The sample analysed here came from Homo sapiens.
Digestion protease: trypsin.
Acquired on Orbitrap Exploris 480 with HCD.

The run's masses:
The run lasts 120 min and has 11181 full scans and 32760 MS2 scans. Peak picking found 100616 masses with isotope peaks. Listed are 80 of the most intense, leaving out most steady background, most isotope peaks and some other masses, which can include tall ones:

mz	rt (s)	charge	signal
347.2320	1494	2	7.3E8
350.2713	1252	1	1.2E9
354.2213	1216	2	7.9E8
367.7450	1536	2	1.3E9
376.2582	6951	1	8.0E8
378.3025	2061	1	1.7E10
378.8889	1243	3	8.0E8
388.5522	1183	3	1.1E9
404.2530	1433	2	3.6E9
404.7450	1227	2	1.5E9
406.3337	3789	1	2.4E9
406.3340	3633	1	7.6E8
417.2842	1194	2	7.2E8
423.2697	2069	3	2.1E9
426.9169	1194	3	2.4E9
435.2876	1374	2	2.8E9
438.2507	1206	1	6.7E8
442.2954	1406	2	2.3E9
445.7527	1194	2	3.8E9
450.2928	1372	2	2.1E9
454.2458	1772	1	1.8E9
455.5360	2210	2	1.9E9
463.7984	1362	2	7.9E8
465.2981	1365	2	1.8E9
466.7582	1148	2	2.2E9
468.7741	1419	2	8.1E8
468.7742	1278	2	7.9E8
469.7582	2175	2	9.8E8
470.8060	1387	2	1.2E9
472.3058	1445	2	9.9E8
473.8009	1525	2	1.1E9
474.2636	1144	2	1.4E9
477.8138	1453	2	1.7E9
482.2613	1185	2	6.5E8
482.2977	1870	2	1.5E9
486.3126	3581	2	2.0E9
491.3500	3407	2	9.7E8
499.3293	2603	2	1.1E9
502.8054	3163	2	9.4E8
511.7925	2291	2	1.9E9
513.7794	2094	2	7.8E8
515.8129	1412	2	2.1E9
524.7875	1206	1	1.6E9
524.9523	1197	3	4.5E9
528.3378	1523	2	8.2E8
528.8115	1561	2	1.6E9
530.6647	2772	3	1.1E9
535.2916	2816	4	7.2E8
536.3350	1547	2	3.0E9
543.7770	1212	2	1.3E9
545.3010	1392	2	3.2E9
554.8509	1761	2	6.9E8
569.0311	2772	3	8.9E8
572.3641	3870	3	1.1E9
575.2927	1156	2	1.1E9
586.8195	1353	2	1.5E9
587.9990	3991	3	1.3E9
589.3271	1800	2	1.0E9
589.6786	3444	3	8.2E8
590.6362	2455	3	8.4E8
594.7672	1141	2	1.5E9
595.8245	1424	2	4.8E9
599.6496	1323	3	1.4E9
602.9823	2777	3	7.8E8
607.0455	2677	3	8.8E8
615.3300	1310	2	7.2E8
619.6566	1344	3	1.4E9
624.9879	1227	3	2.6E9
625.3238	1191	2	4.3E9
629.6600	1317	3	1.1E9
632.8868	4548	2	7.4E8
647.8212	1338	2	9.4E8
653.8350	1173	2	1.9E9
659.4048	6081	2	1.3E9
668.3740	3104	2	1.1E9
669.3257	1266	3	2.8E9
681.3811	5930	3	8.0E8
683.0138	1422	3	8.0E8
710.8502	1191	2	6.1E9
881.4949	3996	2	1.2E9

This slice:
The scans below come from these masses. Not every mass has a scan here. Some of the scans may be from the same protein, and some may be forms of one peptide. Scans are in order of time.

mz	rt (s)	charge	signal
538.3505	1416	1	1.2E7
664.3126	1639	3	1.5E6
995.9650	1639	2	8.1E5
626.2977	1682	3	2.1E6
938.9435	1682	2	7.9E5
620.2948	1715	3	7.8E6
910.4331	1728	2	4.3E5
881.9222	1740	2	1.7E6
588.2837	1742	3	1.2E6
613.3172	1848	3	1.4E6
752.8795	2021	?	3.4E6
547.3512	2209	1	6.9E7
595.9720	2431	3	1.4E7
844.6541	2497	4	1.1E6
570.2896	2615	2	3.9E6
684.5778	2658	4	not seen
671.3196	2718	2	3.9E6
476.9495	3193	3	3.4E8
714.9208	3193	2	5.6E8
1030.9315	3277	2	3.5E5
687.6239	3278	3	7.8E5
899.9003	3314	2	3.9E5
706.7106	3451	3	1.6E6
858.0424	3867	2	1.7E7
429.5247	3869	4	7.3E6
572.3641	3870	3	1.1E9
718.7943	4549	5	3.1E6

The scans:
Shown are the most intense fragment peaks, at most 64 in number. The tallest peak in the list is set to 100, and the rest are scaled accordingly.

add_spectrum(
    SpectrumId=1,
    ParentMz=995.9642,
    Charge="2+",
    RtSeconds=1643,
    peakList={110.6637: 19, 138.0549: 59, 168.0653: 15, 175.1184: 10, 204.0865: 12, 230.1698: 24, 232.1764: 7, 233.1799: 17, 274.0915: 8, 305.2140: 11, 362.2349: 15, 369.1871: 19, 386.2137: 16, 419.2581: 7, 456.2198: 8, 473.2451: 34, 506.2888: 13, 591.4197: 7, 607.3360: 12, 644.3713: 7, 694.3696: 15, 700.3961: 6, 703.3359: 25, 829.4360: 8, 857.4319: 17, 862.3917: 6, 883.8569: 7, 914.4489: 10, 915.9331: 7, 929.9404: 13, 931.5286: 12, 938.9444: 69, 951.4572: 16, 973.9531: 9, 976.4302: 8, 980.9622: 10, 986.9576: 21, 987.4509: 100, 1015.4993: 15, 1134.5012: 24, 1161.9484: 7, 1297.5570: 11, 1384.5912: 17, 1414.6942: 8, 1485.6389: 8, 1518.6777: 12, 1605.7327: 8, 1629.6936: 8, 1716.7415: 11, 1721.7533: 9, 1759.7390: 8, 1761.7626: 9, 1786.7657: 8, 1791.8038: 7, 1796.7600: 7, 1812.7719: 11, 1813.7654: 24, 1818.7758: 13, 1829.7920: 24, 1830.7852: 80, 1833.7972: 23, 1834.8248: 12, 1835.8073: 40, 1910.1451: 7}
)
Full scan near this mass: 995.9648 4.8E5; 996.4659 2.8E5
Call: (tmtpro)-GGSTSYGTGSETESPRN (very strong)
From: Fibrinogen alpha chain (FGA, P02671)
Interpreted peaks: 987.45 (parent-NH3++), 473.25 (y4), 703.34 (y6), 1134.50 (y11), 986.96 (parent-H2O++), 369.19 (y3-NH3), 1384.59 (y13), 857.43 (b6), 386.21 (y3), 694.37 (b5), 1015.50 (b8), 362.23 (b1), 929.94 (b16++), 506.29 (b3), 1518.68 (b13), 607.34 (b4), 1297.56 (y12), 305.21 (cleaved tag), 914.45 (b7), 456.22 (y4-NH3), 976.43 (y9), 1485.64 (y14), 1605.73 (b14), 1629.69 (y16), 829.44 (a6), 419.26 (b2)

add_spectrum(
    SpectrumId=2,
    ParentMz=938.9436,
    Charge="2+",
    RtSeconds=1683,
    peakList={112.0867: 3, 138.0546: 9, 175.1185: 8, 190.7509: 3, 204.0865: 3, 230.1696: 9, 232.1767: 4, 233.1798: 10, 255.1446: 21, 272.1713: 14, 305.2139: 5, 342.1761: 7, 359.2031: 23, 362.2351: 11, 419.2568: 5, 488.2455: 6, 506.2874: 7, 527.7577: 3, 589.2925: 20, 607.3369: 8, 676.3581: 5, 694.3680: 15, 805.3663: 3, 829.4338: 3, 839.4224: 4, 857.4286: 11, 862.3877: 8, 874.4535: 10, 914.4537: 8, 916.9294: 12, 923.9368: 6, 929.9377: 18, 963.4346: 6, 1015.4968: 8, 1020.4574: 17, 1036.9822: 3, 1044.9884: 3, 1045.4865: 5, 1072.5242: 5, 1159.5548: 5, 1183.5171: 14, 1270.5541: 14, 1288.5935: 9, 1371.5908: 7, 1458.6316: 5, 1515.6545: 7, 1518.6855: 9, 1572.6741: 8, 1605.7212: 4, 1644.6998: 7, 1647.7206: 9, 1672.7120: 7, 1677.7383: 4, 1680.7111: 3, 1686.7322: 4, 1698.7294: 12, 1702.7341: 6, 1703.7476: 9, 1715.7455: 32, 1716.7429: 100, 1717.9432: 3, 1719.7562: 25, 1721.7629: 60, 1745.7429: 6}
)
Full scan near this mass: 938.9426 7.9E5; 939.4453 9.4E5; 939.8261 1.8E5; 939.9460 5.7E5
Compared with scan 1, this peptide measures about 114.04 Da lighter. Shared peaks include that scan's b3, b4, b5, b6, b7, b8, b13 and b14. Moved by the same mass: that scan's y3 to 272.17 (y2 here), y4 to 359.20 (y3 here), y6 to 589.29 (y5 here), y9 to 862.39 (y8 here), y11 to 1020.46 (y10 here).
Call: (tmtpro)-GGSTSYGTGSETESPR (very strong)
From: Fibrinogen alpha chain (FGA, P02671)
Interpreted peaks: 359.20 (y3), 255.14 (y2-NH3), 589.29 (y5), 929.94 (parent-H2O++), 1020.46 (y10), 694.37 (b5), 272.17 (y2), 1183.52 (y11), 1270.55 (y12), 857.43 (b6), 362.24 (b1), 1288.59 (b11), 1518.69 (b13), 607.34 (b4), 1015.50 (b8), 862.39 (y8), 914.45 (b7), 175.12 (y1), 506.29 (b3), 1515.65 (y15), 1371.59 (y13), 342.18 (y3-NH3), 963.43 (y9), 488.25 (y4), 419.26 (b2), 1159.55 (b10), 305.21 (cleaved tag), 1458.63 (y14), 1072.52 (b9), 676.36 (b5-H2O), 839.42 (b6-H2O), 1605.72 (b14), 829.43 (a6), 112.09 (immonium R-NH3), 805.37 (y7)

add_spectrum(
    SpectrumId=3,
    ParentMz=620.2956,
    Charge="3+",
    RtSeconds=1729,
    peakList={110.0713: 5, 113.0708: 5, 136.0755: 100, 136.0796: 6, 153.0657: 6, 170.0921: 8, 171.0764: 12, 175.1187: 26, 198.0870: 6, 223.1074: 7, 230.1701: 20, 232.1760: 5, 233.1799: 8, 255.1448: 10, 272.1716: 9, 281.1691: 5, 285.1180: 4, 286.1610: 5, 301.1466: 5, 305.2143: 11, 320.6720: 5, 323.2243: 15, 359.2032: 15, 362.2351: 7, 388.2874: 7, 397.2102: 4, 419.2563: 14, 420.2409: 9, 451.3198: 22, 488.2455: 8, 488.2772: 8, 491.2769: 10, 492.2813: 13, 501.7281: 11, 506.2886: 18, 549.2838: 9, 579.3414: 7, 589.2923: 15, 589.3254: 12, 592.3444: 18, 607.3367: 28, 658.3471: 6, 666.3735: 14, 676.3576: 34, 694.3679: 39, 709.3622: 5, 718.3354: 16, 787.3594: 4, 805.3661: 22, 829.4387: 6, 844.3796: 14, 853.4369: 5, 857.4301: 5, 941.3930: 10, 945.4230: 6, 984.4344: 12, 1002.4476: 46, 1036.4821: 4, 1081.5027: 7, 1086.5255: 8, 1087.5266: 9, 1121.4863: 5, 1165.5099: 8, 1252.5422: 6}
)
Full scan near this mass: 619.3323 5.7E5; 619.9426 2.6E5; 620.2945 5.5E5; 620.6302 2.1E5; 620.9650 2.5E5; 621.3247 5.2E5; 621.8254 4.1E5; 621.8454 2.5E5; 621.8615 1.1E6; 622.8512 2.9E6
Against scan 2, this peptide measures about 18.01 Da lighter. Recurring here: scan 2's b4, b5, b6, y1, y2, y3, y4 and y5. Moved by the same mass: that scan's y7 to 787.36, y8 to 844.38, y9 to 945.42, y10 to 1002.45, y11 to 1165.51.
Call: (tmtpro)-GGSTSYGTGS(-h2o)ETESPR (weak); alternatively (tmtpro)-GGSTSYGT(-h2o)GSETESPR (very weak)
These differ only in where the modification sits.
From: Fibrinogen alpha chain (FGA, P02671), if the peptide is right
Interpreted peaks, taking the likeliest candidate: 136.08 (immonium Y), 1002.45 (y10), 694.37 (b5), 676.36 (b5-H2O), 607.34 (b4), 175.12 (y1), 506.29 (b3), 718.34 (y6), 589.29 (y5), 359.20 (y3), 666.37 (a5), 844.38 (y8), 419.26 (b2), 589.33 (b4-H2O), 984.43 (y10-H2O), 501.73 (y10++), 305.21 (cleaved tag), 255.14 (y2-NH3), 272.17 (y2), 1165.51 (y11), 488.25 (y4), 488.28 (b3-H2O), 362.24 (b1), 579.34 (a4), 829.44 (a6), 945.42 (y9), 1252.54 (y12), 857.43 (b6), 285.12 (int GTGS(-h2o)), 787.36 (y7)

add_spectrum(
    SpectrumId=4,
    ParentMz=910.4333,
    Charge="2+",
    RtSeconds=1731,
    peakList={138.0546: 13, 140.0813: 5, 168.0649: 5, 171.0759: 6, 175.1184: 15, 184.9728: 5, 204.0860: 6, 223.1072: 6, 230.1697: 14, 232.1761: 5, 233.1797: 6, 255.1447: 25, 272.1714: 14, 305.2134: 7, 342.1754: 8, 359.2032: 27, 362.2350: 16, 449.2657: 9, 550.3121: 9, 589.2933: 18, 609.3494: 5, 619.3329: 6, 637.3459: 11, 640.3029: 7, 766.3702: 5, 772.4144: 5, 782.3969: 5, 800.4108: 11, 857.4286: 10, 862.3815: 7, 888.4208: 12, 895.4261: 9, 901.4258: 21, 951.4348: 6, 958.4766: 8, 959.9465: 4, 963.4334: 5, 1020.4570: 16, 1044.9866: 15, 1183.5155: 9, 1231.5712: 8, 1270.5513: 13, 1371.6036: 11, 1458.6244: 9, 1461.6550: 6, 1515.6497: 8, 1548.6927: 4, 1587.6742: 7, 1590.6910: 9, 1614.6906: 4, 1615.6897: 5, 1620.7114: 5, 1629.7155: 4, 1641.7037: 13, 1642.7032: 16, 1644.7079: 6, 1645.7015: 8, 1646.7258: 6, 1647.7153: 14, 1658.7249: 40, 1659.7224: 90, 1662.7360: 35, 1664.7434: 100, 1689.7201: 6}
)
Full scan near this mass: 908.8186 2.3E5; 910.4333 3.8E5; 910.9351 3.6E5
Compared with scan 2, the neutral mass is about 57.02 Da lighter. The peaks in common include scan 2's y5, y8, y9, y10, y11, y12, y13 and y14. Shifted by that mass: scan 2's b3 to 449.27 (b2 here), b4 to 550.31 (b3 here), b5 to 637.35 (b4 here), b6 to 800.41 (b5 here), b7 to 857.43 (b6 here).
Call: (tmtpro)-GSTSYGTGSETESPR (very strong)
From: Fibrinogen alpha chain (FGA, P02671)
Interpreted peaks: 359.20 (y3), 255.14 (y2-NH3), 901.43 (parent-H2O++), 589.29 (y5), 1020.46 (y10), 362.24 (b1), 175.12 (y1), 272.17 (y2), 1270.55 (y12), 637.35 (b4), 800.41 (b5), 1371.60 (y13), 857.43 (b6), 1458.62 (y14), 550.31 (b3), 449.27 (b2), 1183.52 (y11), 1231.57 (b10), 342.18 (y3-NH3), 958.48 (b7), 305.21 (cleaved tag), 862.38 (y8), 619.33 (b4-H2O), 1461.66 (b12), 772.41 (a5), 609.35 (a4), 782.40 (b5-H2O), 963.43 (y9), 1548.69 (b13)

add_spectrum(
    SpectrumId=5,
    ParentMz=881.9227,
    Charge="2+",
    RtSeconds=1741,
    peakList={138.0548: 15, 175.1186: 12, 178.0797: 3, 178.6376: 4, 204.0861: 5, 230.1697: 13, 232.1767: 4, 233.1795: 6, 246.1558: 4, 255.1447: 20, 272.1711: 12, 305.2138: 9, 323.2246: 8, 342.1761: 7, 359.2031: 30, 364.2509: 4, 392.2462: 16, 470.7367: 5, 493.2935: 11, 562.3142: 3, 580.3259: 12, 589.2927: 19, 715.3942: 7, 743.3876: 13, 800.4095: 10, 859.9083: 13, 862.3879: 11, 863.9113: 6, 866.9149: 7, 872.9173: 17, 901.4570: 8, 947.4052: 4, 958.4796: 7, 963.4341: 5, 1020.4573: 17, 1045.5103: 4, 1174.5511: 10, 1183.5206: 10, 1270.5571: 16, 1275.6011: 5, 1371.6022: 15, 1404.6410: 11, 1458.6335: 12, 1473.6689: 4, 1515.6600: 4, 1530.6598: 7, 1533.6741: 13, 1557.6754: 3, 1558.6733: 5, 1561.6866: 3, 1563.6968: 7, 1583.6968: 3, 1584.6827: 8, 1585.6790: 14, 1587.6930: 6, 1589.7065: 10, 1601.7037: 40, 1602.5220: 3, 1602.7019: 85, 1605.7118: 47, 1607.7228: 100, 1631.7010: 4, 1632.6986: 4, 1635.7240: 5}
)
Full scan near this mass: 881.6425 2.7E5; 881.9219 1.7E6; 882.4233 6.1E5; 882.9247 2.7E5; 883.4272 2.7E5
Against scan 4, this peptide measures about 57.02 Da lighter. Shared peaks include that scan's y3, y5, y8, y9, y10, y11, y12 and y13. Moved by the same mass: that scan's b2 to 392.25 (b1 here), b3 to 493.29 (b2 here), b4 to 580.33 (b3 here), b5 to 743.39 (b4 here), b6 to 800.41 (b5 here).
Call: (tmtpro)-STSYGTGSETESPR (very strong)
From: Fibrinogen alpha chain (FGA, P02671)
Interpreted peaks: 359.20 (y3), 255.14 (y2-NH3), 589.29 (y5), 872.92 (parent-H2O++), 1020.46 (y10), 392.25 (b1), 1270.56 (y12), 1371.60 (y13), 743.39 (b4), 272.17 (y2), 580.33 (b3), 175.12 (y1), 1404.64 (b11), 493.29 (b2), 862.39 (y8), 1174.55 (b9), 800.41 (b5), 1183.52 (y11), 305.21 (cleaved tag), 901.46 (b6), 342.18 (y3-NH3), 958.48 (b7), 715.39 (a4), 963.43 (y9), 1275.60 (b10), 364.25 (a1), 1045.51 (b8), 1473.67 (b12-H2O), 562.31 (b3-H2O)

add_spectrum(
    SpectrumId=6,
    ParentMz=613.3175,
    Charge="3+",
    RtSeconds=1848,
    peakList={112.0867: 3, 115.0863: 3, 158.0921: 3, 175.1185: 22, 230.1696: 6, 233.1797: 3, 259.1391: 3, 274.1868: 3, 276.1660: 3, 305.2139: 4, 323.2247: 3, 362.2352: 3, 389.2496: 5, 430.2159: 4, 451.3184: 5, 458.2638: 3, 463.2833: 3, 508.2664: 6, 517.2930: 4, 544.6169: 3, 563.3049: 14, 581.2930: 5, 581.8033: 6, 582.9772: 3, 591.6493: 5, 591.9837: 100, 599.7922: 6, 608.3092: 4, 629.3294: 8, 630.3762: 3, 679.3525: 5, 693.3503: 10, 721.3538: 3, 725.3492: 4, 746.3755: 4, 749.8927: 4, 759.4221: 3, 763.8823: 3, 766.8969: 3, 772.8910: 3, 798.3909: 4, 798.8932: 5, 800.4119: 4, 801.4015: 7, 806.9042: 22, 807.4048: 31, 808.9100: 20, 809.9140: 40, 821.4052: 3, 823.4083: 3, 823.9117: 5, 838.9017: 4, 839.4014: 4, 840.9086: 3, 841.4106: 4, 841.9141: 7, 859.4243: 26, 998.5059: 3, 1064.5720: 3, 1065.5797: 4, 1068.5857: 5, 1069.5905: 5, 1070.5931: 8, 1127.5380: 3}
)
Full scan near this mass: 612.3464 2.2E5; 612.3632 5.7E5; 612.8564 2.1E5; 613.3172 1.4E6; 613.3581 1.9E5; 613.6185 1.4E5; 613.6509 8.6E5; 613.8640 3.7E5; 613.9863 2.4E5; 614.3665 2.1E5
Call: (tmtpro)-M(ox)ELERP(ox)GGNEITR (strong)
From: Fibrinogen alpha chain (FGA, P02671)
Interpreted peaks: 591.98 (parent-CH4SO+++), 859.42 (y8), 175.12 (y1), 629.33 (y11++), 508.27 (y9++), 389.25 (y3), 581.29 (b2), 305.21 (cleaved tag), 517.29 (b2-CH4SO), 430.22 (y8++), 841.41 (y8-H2O), 746.38 (y7), 725.35 (b10++), 158.09 (y1-NH3), 259.14 (y2-NH3), 998.51 (y9-NH3), 772.89 (b11-H2O++), 112.09 (immonium R-NH3), 630.38 (b3-CH4SO), 759.42 (b4-CH4SO), 1127.54 (y10-NH3), 276.17 (y2)

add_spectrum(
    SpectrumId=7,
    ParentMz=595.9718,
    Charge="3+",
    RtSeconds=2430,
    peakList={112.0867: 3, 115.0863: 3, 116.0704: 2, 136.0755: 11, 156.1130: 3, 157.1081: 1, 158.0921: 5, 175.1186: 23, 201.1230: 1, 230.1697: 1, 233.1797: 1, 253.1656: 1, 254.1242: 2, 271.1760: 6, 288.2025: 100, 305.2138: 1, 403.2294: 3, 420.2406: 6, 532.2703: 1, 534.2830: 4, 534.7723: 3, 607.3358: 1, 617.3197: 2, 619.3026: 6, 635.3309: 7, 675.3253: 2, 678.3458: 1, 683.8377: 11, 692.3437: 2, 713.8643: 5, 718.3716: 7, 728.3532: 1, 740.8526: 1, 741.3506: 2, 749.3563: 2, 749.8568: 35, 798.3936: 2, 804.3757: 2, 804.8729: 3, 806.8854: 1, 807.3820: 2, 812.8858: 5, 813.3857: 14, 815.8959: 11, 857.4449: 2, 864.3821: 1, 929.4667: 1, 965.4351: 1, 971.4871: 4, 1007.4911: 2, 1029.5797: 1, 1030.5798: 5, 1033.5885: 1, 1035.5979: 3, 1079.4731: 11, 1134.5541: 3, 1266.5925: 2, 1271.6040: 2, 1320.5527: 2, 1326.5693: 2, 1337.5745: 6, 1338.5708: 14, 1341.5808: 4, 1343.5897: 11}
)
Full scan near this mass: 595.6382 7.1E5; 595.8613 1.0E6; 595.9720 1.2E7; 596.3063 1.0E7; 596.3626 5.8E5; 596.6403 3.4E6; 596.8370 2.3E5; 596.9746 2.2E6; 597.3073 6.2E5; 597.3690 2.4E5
Call: (tmtpro)-DNTYNRVSEDLR (very strong)
From: Fibrinogen alpha chain (FGA, P02671)
Interpreted peaks: 288.20 (y2), 749.86 (b10++), 175.12 (y1), 683.84 (y11++), 136.08 (immonium Y), 718.37 (y6), 635.33 (b3), 619.30 (y5), 271.18 (y2-NH3), 420.24 (b1), 158.09 (y1-NH3), 534.28 (b2), 971.49 (y8-NH3), 403.23 (y3), 112.09 (immonium R-NH3), 1134.55 (y9-NH3), 534.77 (b6++), 692.34 (b9++), 857.44 (y7-NH3), 798.39 (b4), 675.33 (y11-NH3++), 617.32 (b3-H2O), 741.35 (b10-NH3++), 157.11 (y1-H2O), 607.34 (a3), 740.85 (b10-H2O++), 305.21 (cleaved tag), 532.27 (y4)

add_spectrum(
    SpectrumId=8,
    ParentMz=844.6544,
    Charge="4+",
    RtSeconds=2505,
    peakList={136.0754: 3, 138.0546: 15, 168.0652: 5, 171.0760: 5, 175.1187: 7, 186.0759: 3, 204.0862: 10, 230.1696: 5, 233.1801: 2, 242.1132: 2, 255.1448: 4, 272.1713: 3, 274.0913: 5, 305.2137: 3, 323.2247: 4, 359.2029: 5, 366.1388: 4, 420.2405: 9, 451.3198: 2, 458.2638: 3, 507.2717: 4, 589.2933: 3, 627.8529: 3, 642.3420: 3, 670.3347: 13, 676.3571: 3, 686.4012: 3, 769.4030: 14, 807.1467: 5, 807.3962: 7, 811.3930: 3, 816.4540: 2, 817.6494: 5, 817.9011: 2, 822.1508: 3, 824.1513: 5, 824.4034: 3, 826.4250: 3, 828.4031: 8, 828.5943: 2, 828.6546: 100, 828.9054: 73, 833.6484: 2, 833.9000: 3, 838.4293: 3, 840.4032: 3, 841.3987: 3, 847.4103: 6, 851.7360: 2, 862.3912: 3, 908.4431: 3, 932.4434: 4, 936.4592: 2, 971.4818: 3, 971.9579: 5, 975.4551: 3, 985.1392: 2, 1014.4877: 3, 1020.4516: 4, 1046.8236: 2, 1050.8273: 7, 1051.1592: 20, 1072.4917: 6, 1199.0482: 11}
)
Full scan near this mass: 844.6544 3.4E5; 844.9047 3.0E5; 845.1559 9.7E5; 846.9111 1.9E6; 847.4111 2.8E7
Compared with scan 2, the neutral mass is about 1498.72 Da heavier. Recurring here: scan 2's y1, y2, y3, y5, y8 and y10.
Call: (tmtpro)-M(ox)ELERPGGNEITRGGSTSYGTGSETESPR (strong)
From: Fibrinogen alpha chain (FGA, P02671)
Interpreted peaks: 828.65 (parent-CH4SO++++), 828.91 (parent-CH4SO++++ isotope), 1199.05 (y24++), 175.12 (y1), 971.96 (y19++), 359.20 (y3), 932.44 (y27+++), 1020.45 (y10), 255.14 (y2-NH3), 305.21 (cleaved tag), 136.08 (immonium Y), 975.46 (y28+++), 840.40 (parent-NH3++++), 272.17 (y2), 862.39 (y8), 589.29 (y5), 851.74 (y25+++)

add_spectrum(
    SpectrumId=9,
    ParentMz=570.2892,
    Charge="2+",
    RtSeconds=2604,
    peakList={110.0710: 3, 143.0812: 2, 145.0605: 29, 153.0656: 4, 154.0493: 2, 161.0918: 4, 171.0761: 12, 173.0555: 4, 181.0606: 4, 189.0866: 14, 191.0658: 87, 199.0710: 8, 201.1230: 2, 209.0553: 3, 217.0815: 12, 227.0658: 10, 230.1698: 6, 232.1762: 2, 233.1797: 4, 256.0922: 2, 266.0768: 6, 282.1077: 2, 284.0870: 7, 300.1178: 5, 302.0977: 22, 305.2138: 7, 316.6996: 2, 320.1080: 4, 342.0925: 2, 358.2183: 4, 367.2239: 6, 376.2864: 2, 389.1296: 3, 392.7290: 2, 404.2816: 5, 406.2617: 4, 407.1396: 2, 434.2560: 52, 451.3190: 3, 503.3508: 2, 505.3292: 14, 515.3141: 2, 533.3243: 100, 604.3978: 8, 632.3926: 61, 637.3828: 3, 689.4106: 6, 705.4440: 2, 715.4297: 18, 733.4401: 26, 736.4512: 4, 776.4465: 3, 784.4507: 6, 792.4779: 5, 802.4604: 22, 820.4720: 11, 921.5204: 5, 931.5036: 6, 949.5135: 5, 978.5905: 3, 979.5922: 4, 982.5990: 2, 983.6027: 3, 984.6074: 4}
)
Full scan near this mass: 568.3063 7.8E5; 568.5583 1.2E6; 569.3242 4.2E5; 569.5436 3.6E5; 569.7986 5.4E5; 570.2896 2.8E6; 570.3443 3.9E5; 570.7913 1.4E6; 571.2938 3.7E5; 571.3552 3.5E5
Call: (tmtpro)-EVVTSEDG (very strong)
From: Fibrinogen alpha chain (FGA, P02671)
Interpreted peaks: 533.32 (b2), 191.07 (y2), 632.39 (b3), 434.26 (b1), 733.44 (b4), 302.10 (y3-H2O), 802.46 (b5-H2O), 715.43 (b4-H2O), 189.09 (int TS), 505.33 (a2), 171.08 (int TS-H2O), 217.08 (int SE), 820.47 (b5), 199.07 (int SE-H2O), 604.40 (a3), 305.21 (cleaved tag), 931.50 (b6-H2O), 949.51 (b6), 921.52 (a6), 792.48 (a5), 406.26 (a1), 173.06 (y2-H2O), 161.09 (int TS-CO), 320.11 (y3), 389.13 (y4-H2O), 407.14 (y4), 201.12 (int VT), 515.31 (b2-H2O), 705.44 (a4)

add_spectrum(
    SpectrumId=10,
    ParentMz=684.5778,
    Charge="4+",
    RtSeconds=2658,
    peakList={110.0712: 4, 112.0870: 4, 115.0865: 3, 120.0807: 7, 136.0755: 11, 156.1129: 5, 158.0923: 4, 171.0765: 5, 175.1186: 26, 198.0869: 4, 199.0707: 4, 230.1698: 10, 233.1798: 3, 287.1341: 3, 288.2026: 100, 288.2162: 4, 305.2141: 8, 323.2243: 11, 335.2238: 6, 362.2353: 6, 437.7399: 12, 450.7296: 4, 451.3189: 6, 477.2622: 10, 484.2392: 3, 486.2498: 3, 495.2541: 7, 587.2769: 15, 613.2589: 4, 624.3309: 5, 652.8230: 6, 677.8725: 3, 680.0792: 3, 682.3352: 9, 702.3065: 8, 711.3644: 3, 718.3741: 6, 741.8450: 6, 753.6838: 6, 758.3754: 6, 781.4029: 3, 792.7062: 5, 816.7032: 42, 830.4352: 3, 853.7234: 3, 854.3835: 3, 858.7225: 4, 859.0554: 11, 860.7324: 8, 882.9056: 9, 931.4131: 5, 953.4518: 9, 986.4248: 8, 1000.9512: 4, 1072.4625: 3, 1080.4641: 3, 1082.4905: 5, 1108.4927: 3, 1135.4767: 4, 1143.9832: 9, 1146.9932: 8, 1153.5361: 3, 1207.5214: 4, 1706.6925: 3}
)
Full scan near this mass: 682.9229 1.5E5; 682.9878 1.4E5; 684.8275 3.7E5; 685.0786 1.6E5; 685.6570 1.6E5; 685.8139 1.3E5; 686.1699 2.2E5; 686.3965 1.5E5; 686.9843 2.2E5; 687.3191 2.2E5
Compared with scan 7, the neutral mass is about 949.39 Da heavier. Shared peaks include that scan's y1, y2 and y6.
Call: (tmtpro)-GDFSSANNRDNTYN(deam)RVSEDLR (strong)
From: Fibrinogen alpha chain (FGA, P02671)
Interpreted peaks: 288.20 (y2), 816.70 (b19+++), 175.12 (y1), 437.74 (y7++), 136.08 (immonium Y), 477.26 (b2), 305.21 (cleaved tag), 120.08 (immonium F), 495.25 (y8++), 753.68 (y19+++), 362.24 (b1), 718.37 (y6), 741.85 (b11++), 624.33 (b3), 931.41 (b14++), 158.09 (y1-NH3), 1000.95 (b15-NH3++), 112.09 (immonium R-NH3), 680.08 (parent-H2O++++), 711.36 (b4), 486.25 (y8-H2O++)

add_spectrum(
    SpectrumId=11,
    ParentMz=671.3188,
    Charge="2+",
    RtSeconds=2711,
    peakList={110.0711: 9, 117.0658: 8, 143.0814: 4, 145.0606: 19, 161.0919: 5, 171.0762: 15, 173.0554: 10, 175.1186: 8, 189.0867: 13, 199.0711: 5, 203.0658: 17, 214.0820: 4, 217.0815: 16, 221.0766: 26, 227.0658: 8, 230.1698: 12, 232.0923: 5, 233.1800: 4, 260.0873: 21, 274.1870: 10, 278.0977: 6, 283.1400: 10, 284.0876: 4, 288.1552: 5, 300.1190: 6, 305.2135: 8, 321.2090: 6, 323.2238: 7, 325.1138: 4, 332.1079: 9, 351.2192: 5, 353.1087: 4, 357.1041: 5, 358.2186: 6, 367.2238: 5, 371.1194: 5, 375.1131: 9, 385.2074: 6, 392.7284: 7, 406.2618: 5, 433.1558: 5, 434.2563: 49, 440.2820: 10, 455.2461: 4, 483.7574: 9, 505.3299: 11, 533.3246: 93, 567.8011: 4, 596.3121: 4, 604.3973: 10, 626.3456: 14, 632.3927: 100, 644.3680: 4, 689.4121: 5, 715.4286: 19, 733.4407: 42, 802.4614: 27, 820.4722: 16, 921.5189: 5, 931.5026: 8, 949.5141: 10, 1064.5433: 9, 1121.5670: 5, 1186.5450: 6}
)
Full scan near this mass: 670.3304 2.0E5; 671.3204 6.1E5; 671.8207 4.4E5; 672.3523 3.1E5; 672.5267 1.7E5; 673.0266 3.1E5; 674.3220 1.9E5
Against scan 9, the neutral mass is about 202.06 Da heavier. The peaks in common include that scan's b1, b2, b3, b4, b5 and b6.
Call: (tmtpro)-EVVTSEDGSD (very strong)
From: Fibrinogen alpha chain (FGA, P02671)
Interpreted peaks: 632.39 (b3), 533.32 (b2), 434.26 (b1), 733.44 (b4), 802.46 (b5-H2O), 221.08 (y2), 260.09 (y3-H2O), 145.06 (int GS), 715.43 (b4-H2O), 203.07 (y2-H2O), 217.08 (int SE), 820.47 (b5), 171.08 (int TS-H2O), 189.09 (int TS), 505.33 (a2), 604.40 (a3), 173.06 (int DG), 949.51 (b6), 1064.54 (b7), 332.11 (int SED), 375.11 (y4-H2O), 305.21 (cleaved tag), 117.07 (int GS-CO), 931.50 (b6-H2O), 278.10 (y3), 161.09 (int TS-CO), 288.16 (int VTS), 199.07 (int SE-H2O), 433.16 (int TSED), 406.26 (a1), 1121.57 (b8), 921.52 (a6)

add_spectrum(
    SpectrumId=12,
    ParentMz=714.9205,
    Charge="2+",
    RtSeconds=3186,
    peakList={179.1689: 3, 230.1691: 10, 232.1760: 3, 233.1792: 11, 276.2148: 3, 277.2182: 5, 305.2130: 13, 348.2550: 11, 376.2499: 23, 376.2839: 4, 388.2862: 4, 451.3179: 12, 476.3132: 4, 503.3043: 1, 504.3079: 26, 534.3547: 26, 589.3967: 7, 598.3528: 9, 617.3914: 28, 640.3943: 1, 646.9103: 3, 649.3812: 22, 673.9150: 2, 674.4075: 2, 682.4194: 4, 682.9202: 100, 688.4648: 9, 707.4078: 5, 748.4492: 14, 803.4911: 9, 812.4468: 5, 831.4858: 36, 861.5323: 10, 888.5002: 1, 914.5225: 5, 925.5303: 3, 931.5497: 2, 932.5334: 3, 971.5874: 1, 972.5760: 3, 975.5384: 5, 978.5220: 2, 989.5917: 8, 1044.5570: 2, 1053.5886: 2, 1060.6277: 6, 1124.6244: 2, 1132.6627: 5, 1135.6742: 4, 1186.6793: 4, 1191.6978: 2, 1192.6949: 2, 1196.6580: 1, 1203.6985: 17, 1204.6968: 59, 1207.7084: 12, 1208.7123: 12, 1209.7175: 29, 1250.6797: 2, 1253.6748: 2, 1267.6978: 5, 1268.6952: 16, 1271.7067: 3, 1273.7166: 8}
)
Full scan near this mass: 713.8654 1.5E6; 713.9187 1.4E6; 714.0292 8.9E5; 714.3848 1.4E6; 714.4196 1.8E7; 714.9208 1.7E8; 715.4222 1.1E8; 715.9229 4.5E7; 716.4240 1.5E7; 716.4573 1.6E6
Call: (tmtpro)-AQLVDM(ox)K(tmtpro) (very strong)
From: Fibrinogen alpha chain (FGA, P02671)
Interpreted peaks: 682.92 (parent-CH4SO++), 831.49 (b5), 617.39 (b3), 534.35 (y2-CH4SO), 504.31 (b2), 376.25 (b1), 649.38 (y3-CH4SO), 748.45 (y4-CH4SO), 305.21 (cleaved tag), 451.32 (y1), 348.26 (a1), 861.53 (y5-CH4SO), 803.49 (a5), 598.35 (y2), 989.59 (y6-CH4SO), 589.40 (a3), 812.45 (y4), 914.52 (b6-CH4SO), 476.31 (a2), 925.53 (y5), 1053.59 (y6), 978.52 (b6)

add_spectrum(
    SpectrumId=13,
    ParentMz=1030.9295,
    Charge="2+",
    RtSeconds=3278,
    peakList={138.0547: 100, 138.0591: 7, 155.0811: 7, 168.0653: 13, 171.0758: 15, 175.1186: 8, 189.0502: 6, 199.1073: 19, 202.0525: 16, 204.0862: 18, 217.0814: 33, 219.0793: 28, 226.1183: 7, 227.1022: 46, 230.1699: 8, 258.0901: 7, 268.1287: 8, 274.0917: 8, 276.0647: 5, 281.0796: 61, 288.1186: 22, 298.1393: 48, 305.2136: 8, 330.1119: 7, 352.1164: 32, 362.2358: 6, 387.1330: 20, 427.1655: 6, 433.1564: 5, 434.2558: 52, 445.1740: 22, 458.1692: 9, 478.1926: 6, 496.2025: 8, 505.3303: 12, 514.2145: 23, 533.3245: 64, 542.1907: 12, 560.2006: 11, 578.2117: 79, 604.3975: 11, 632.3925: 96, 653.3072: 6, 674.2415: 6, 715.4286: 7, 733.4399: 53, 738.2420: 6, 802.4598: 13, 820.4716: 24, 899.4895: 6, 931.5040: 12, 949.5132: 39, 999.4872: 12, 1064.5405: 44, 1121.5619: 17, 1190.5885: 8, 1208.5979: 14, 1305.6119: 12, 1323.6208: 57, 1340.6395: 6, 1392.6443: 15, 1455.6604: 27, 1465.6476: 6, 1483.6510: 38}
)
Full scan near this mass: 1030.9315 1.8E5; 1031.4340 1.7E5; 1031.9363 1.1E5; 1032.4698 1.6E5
Compared with scan 11, the neutral mass is about 719.22 Da heavier. Shared peaks include that scan's b1, b2, b3, b4, b5, b6, b7 and b8.
Call: (tmtpro)-EVVTSEDGSDC(cam)PEAM(ox)D (very strong)
From: Fibrinogen alpha chain (FGA, P02671)
Interpreted peaks: 632.39 (b3), 578.21 (y5), 533.32 (b2), 281.08 (y2), 1323.62 (b10), 733.44 (b4), 434.26 (b1), 298.14 (int PEA), 227.10 (int PE), 1064.54 (b7), 949.51 (b6), 1483.65 (b11), 217.08 (y2-CH4SO), 352.12 (y3), 219.08 (int AM(ox)), 1455.66 (a11), 820.47 (b5), 514.21 (y5-CH4SO), 288.12 (y3-CH4SO), 445.17 (int PEAM(ox)), 387.13 (int C(cam)PE), 199.11 (int PE-CO), 1121.56 (b8), 1208.60 (b9), 802.46 (b5-H2O), 505.33 (a2), 931.50 (b6-H2O), 1305.61 (b10-H2O), 560.20 (y5-H2O), 604.40 (a3), 458.17 (int C(cam)PEA), 305.21 (cleaved tag), 1190.59 (b9-H2O), 715.43 (b4-H2O), 258.09 (int C(cam)P), 674.24 (y6-CH4SO), 738.24 (y6), 1465.65 (b11-H2O), 433.16 (int TSED), 276.06 (int DC(cam))

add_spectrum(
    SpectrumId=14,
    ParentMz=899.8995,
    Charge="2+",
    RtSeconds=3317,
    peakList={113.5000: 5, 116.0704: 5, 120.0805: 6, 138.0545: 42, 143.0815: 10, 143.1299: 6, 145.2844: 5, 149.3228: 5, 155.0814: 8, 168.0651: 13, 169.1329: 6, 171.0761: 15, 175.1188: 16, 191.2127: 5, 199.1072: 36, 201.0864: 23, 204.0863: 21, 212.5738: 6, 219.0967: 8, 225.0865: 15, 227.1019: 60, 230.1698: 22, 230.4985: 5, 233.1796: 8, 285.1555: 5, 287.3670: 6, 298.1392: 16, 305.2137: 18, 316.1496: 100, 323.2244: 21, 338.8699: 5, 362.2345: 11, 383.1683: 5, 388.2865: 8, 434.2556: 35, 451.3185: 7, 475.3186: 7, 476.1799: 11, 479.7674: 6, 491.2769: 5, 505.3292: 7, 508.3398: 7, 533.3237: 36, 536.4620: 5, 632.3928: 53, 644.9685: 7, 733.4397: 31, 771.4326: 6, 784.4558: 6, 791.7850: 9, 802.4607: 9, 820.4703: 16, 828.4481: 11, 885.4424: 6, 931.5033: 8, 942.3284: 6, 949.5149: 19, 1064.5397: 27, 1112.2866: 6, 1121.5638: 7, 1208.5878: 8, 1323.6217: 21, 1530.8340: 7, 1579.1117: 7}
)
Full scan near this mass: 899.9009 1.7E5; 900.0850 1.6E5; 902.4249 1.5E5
Compared with scan 11, this peptide measures about 457.16 Da heavier. Shared peaks include that scan's b1, b2, b3, b4, b5, b6, b7 and b8.
Call: (tmtpro)-EVVTSEDGSDC(cam)PEA (very strong)
From: Fibrinogen alpha chain (FGA, P02671)
Interpreted peaks: 316.15 (y3), 227.10 (int PE), 632.39 (b3), 533.32 (b2), 199.11 (int PE-CO), 434.26 (b1), 733.44 (b4), 1064.54 (b7), 201.09 (y2-H2O), 1323.62 (b10), 949.51 (b6), 305.21 (cleaved tag), 820.47 (b5), 298.14 (y3-H2O), 476.18 (y4), 802.46 (b5-H2O), 219.10 (y2), 931.50 (b6-H2O), 1208.59 (b9), 505.33 (a2), 1121.56 (b8)

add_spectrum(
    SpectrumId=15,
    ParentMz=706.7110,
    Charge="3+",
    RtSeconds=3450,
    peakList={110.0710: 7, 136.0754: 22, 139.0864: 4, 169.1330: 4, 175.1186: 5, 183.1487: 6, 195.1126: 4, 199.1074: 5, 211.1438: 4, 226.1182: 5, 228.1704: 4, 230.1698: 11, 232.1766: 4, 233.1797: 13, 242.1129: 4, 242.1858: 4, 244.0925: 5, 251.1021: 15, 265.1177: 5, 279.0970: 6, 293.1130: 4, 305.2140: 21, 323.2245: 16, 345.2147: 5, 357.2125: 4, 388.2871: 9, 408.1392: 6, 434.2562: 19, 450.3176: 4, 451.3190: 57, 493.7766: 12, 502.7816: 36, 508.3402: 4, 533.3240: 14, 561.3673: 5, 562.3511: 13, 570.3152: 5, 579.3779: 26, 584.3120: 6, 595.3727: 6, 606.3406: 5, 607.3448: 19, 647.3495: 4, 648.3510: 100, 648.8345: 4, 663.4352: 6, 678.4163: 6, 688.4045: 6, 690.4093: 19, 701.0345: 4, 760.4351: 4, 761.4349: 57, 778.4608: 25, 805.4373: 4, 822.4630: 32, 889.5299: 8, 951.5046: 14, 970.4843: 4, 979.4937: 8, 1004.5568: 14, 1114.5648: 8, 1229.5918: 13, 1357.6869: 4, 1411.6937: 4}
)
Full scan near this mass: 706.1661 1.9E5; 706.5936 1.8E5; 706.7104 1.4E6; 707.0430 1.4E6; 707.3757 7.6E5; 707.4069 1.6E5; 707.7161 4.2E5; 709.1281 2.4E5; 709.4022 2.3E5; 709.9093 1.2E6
Call: EVDLK(tmtpro)DYEDQQK(tmtpro) (very strong)
From: Fibrinogen alpha chain (FGA, P02671)
Interpreted peaks: 451.32 (y1), 502.78 (b6++), 822.46 (y4), 579.38 (y2), 136.08 (immonium Y), 305.21 (cleaved tag), 690.41 (y3-NH3), 1004.56 (b6), 951.50 (y5), 1229.59 (y7), 562.35 (y2-NH3), 493.78 (b6-H2O++), 889.53 (b5), 1114.56 (y6), 584.31 (b7++), 408.14 (int DYE), 561.37 (y2-H2O), 648.83 (b8++), 701.03 (parent-NH3+++), 1411.69 (b9), 805.44 (y4-NH3)

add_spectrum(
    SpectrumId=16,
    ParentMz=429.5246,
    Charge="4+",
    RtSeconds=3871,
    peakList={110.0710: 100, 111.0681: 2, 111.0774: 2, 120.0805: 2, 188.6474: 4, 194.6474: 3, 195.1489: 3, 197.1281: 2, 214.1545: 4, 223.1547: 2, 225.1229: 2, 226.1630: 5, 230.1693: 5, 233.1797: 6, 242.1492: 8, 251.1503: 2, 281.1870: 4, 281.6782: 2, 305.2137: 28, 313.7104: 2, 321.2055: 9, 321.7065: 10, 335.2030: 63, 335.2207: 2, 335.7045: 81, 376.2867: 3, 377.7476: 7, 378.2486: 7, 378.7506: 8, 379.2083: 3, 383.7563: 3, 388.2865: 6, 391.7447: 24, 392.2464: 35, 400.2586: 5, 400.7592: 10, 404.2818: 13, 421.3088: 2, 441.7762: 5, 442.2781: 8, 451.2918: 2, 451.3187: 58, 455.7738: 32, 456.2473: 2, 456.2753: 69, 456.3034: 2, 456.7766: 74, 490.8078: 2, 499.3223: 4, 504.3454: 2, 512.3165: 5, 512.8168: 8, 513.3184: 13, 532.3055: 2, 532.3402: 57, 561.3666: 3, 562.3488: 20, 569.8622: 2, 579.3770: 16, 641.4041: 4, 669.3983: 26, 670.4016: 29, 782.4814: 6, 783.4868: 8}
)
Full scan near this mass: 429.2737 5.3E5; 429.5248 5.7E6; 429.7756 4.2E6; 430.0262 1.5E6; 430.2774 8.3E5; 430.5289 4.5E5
Call: (tmtpro)-VQHIQLLQK(tmtpro) (very strong)
From: Fibrinogen alpha chain (FGA, P02671)
Interpreted peaks: 110.07 (immonium H), 335.20 (b3++), 451.32 (y1), 532.34 (b2), 455.77 (b5++), 305.21 (cleaved tag), 669.40 (b3), 391.74 (b4++), 562.35 (y2-NH3), 579.38 (y2), 404.28 (b1), 242.15 (int IQ), 782.48 (b4), 226.16 (y1++), 512.32 (b6++), 641.40 (a3), 214.15 (int IQ-CO), 379.21 (int QHI), 561.37 (y2-H2O), 376.29 (a1), 281.68 (y2-NH3++), 251.15 (int HI), 504.35 (a2), 223.15 (int HI-CO)

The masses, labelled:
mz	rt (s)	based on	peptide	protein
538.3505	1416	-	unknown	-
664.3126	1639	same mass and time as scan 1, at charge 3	(tmtpro)-GGSTSYGTGSETESPRN	FGA
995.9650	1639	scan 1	(tmtpro)-GGSTSYGTGSETESPRN	FGA
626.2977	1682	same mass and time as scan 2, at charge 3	(tmtpro)-GGSTSYGTGSETESPR	FGA
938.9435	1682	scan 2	(tmtpro)-GGSTSYGTGSETESPR	FGA
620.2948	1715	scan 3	(tmtpro)-GGSTSYGTGS(-h2o)ETESPR (uncertain)	FGA, if the peptide is right
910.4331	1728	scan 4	(tmtpro)-GSTSYGTGSETESPR	FGA
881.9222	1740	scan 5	(tmtpro)-STSYGTGSETESPR	FGA
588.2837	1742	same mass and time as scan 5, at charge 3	(tmtpro)-STSYGTGSETESPR	FGA
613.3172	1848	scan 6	(tmtpro)-M(ox)ELERP(ox)GGNEITR	FGA
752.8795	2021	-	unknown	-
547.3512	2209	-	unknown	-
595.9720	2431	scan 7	(tmtpro)-DNTYNRVSEDLR	FGA
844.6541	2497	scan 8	(tmtpro)-M(ox)ELERPGGNEITRGGSTSYGTGSETESPR	FGA
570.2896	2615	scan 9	(tmtpro)-EVVTSEDG	FGA
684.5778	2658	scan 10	(tmtpro)-GDFSSANNRDNTYN(deam)RVSEDLR	FGA
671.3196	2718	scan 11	(tmtpro)-EVVTSEDGSD	FGA
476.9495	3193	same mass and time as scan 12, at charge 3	(tmtpro)-AQLVDM(ox)K(tmtpro)	FGA
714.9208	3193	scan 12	(tmtpro)-AQLVDM(ox)K(tmtpro)	FGA
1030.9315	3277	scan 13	(tmtpro)-EVVTSEDGSDC(cam)PEAM(ox)D	FGA
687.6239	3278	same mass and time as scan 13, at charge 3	(tmtpro)-EVVTSEDGSDC(cam)PEAM(ox)D	FGA
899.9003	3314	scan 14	(tmtpro)-EVVTSEDGSDC(cam)PEA	FGA
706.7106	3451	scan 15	EVDLK(tmtpro)DYEDQQK(tmtpro)	FGA
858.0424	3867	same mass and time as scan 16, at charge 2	(tmtpro)-VQHIQLLQK(tmtpro)	FGA
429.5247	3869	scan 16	(tmtpro)-VQHIQLLQK(tmtpro)	FGA
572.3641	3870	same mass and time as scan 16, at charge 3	(tmtpro)-VQHIQLLQK(tmtpro)	FGA
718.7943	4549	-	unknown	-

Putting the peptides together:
- Scans 1, 2, 4, 5, 6, 7, 8, 9, 10, 11, 12, 13, 14, 15 and 16: 15 peptides of Fibrinogen alpha chain (FGA, P02671). These scans cover residues 115-135, 149-157, 161-167, 191-202, 259-288 and 481-496 of its 866 residues. Scan 3 may belong here too.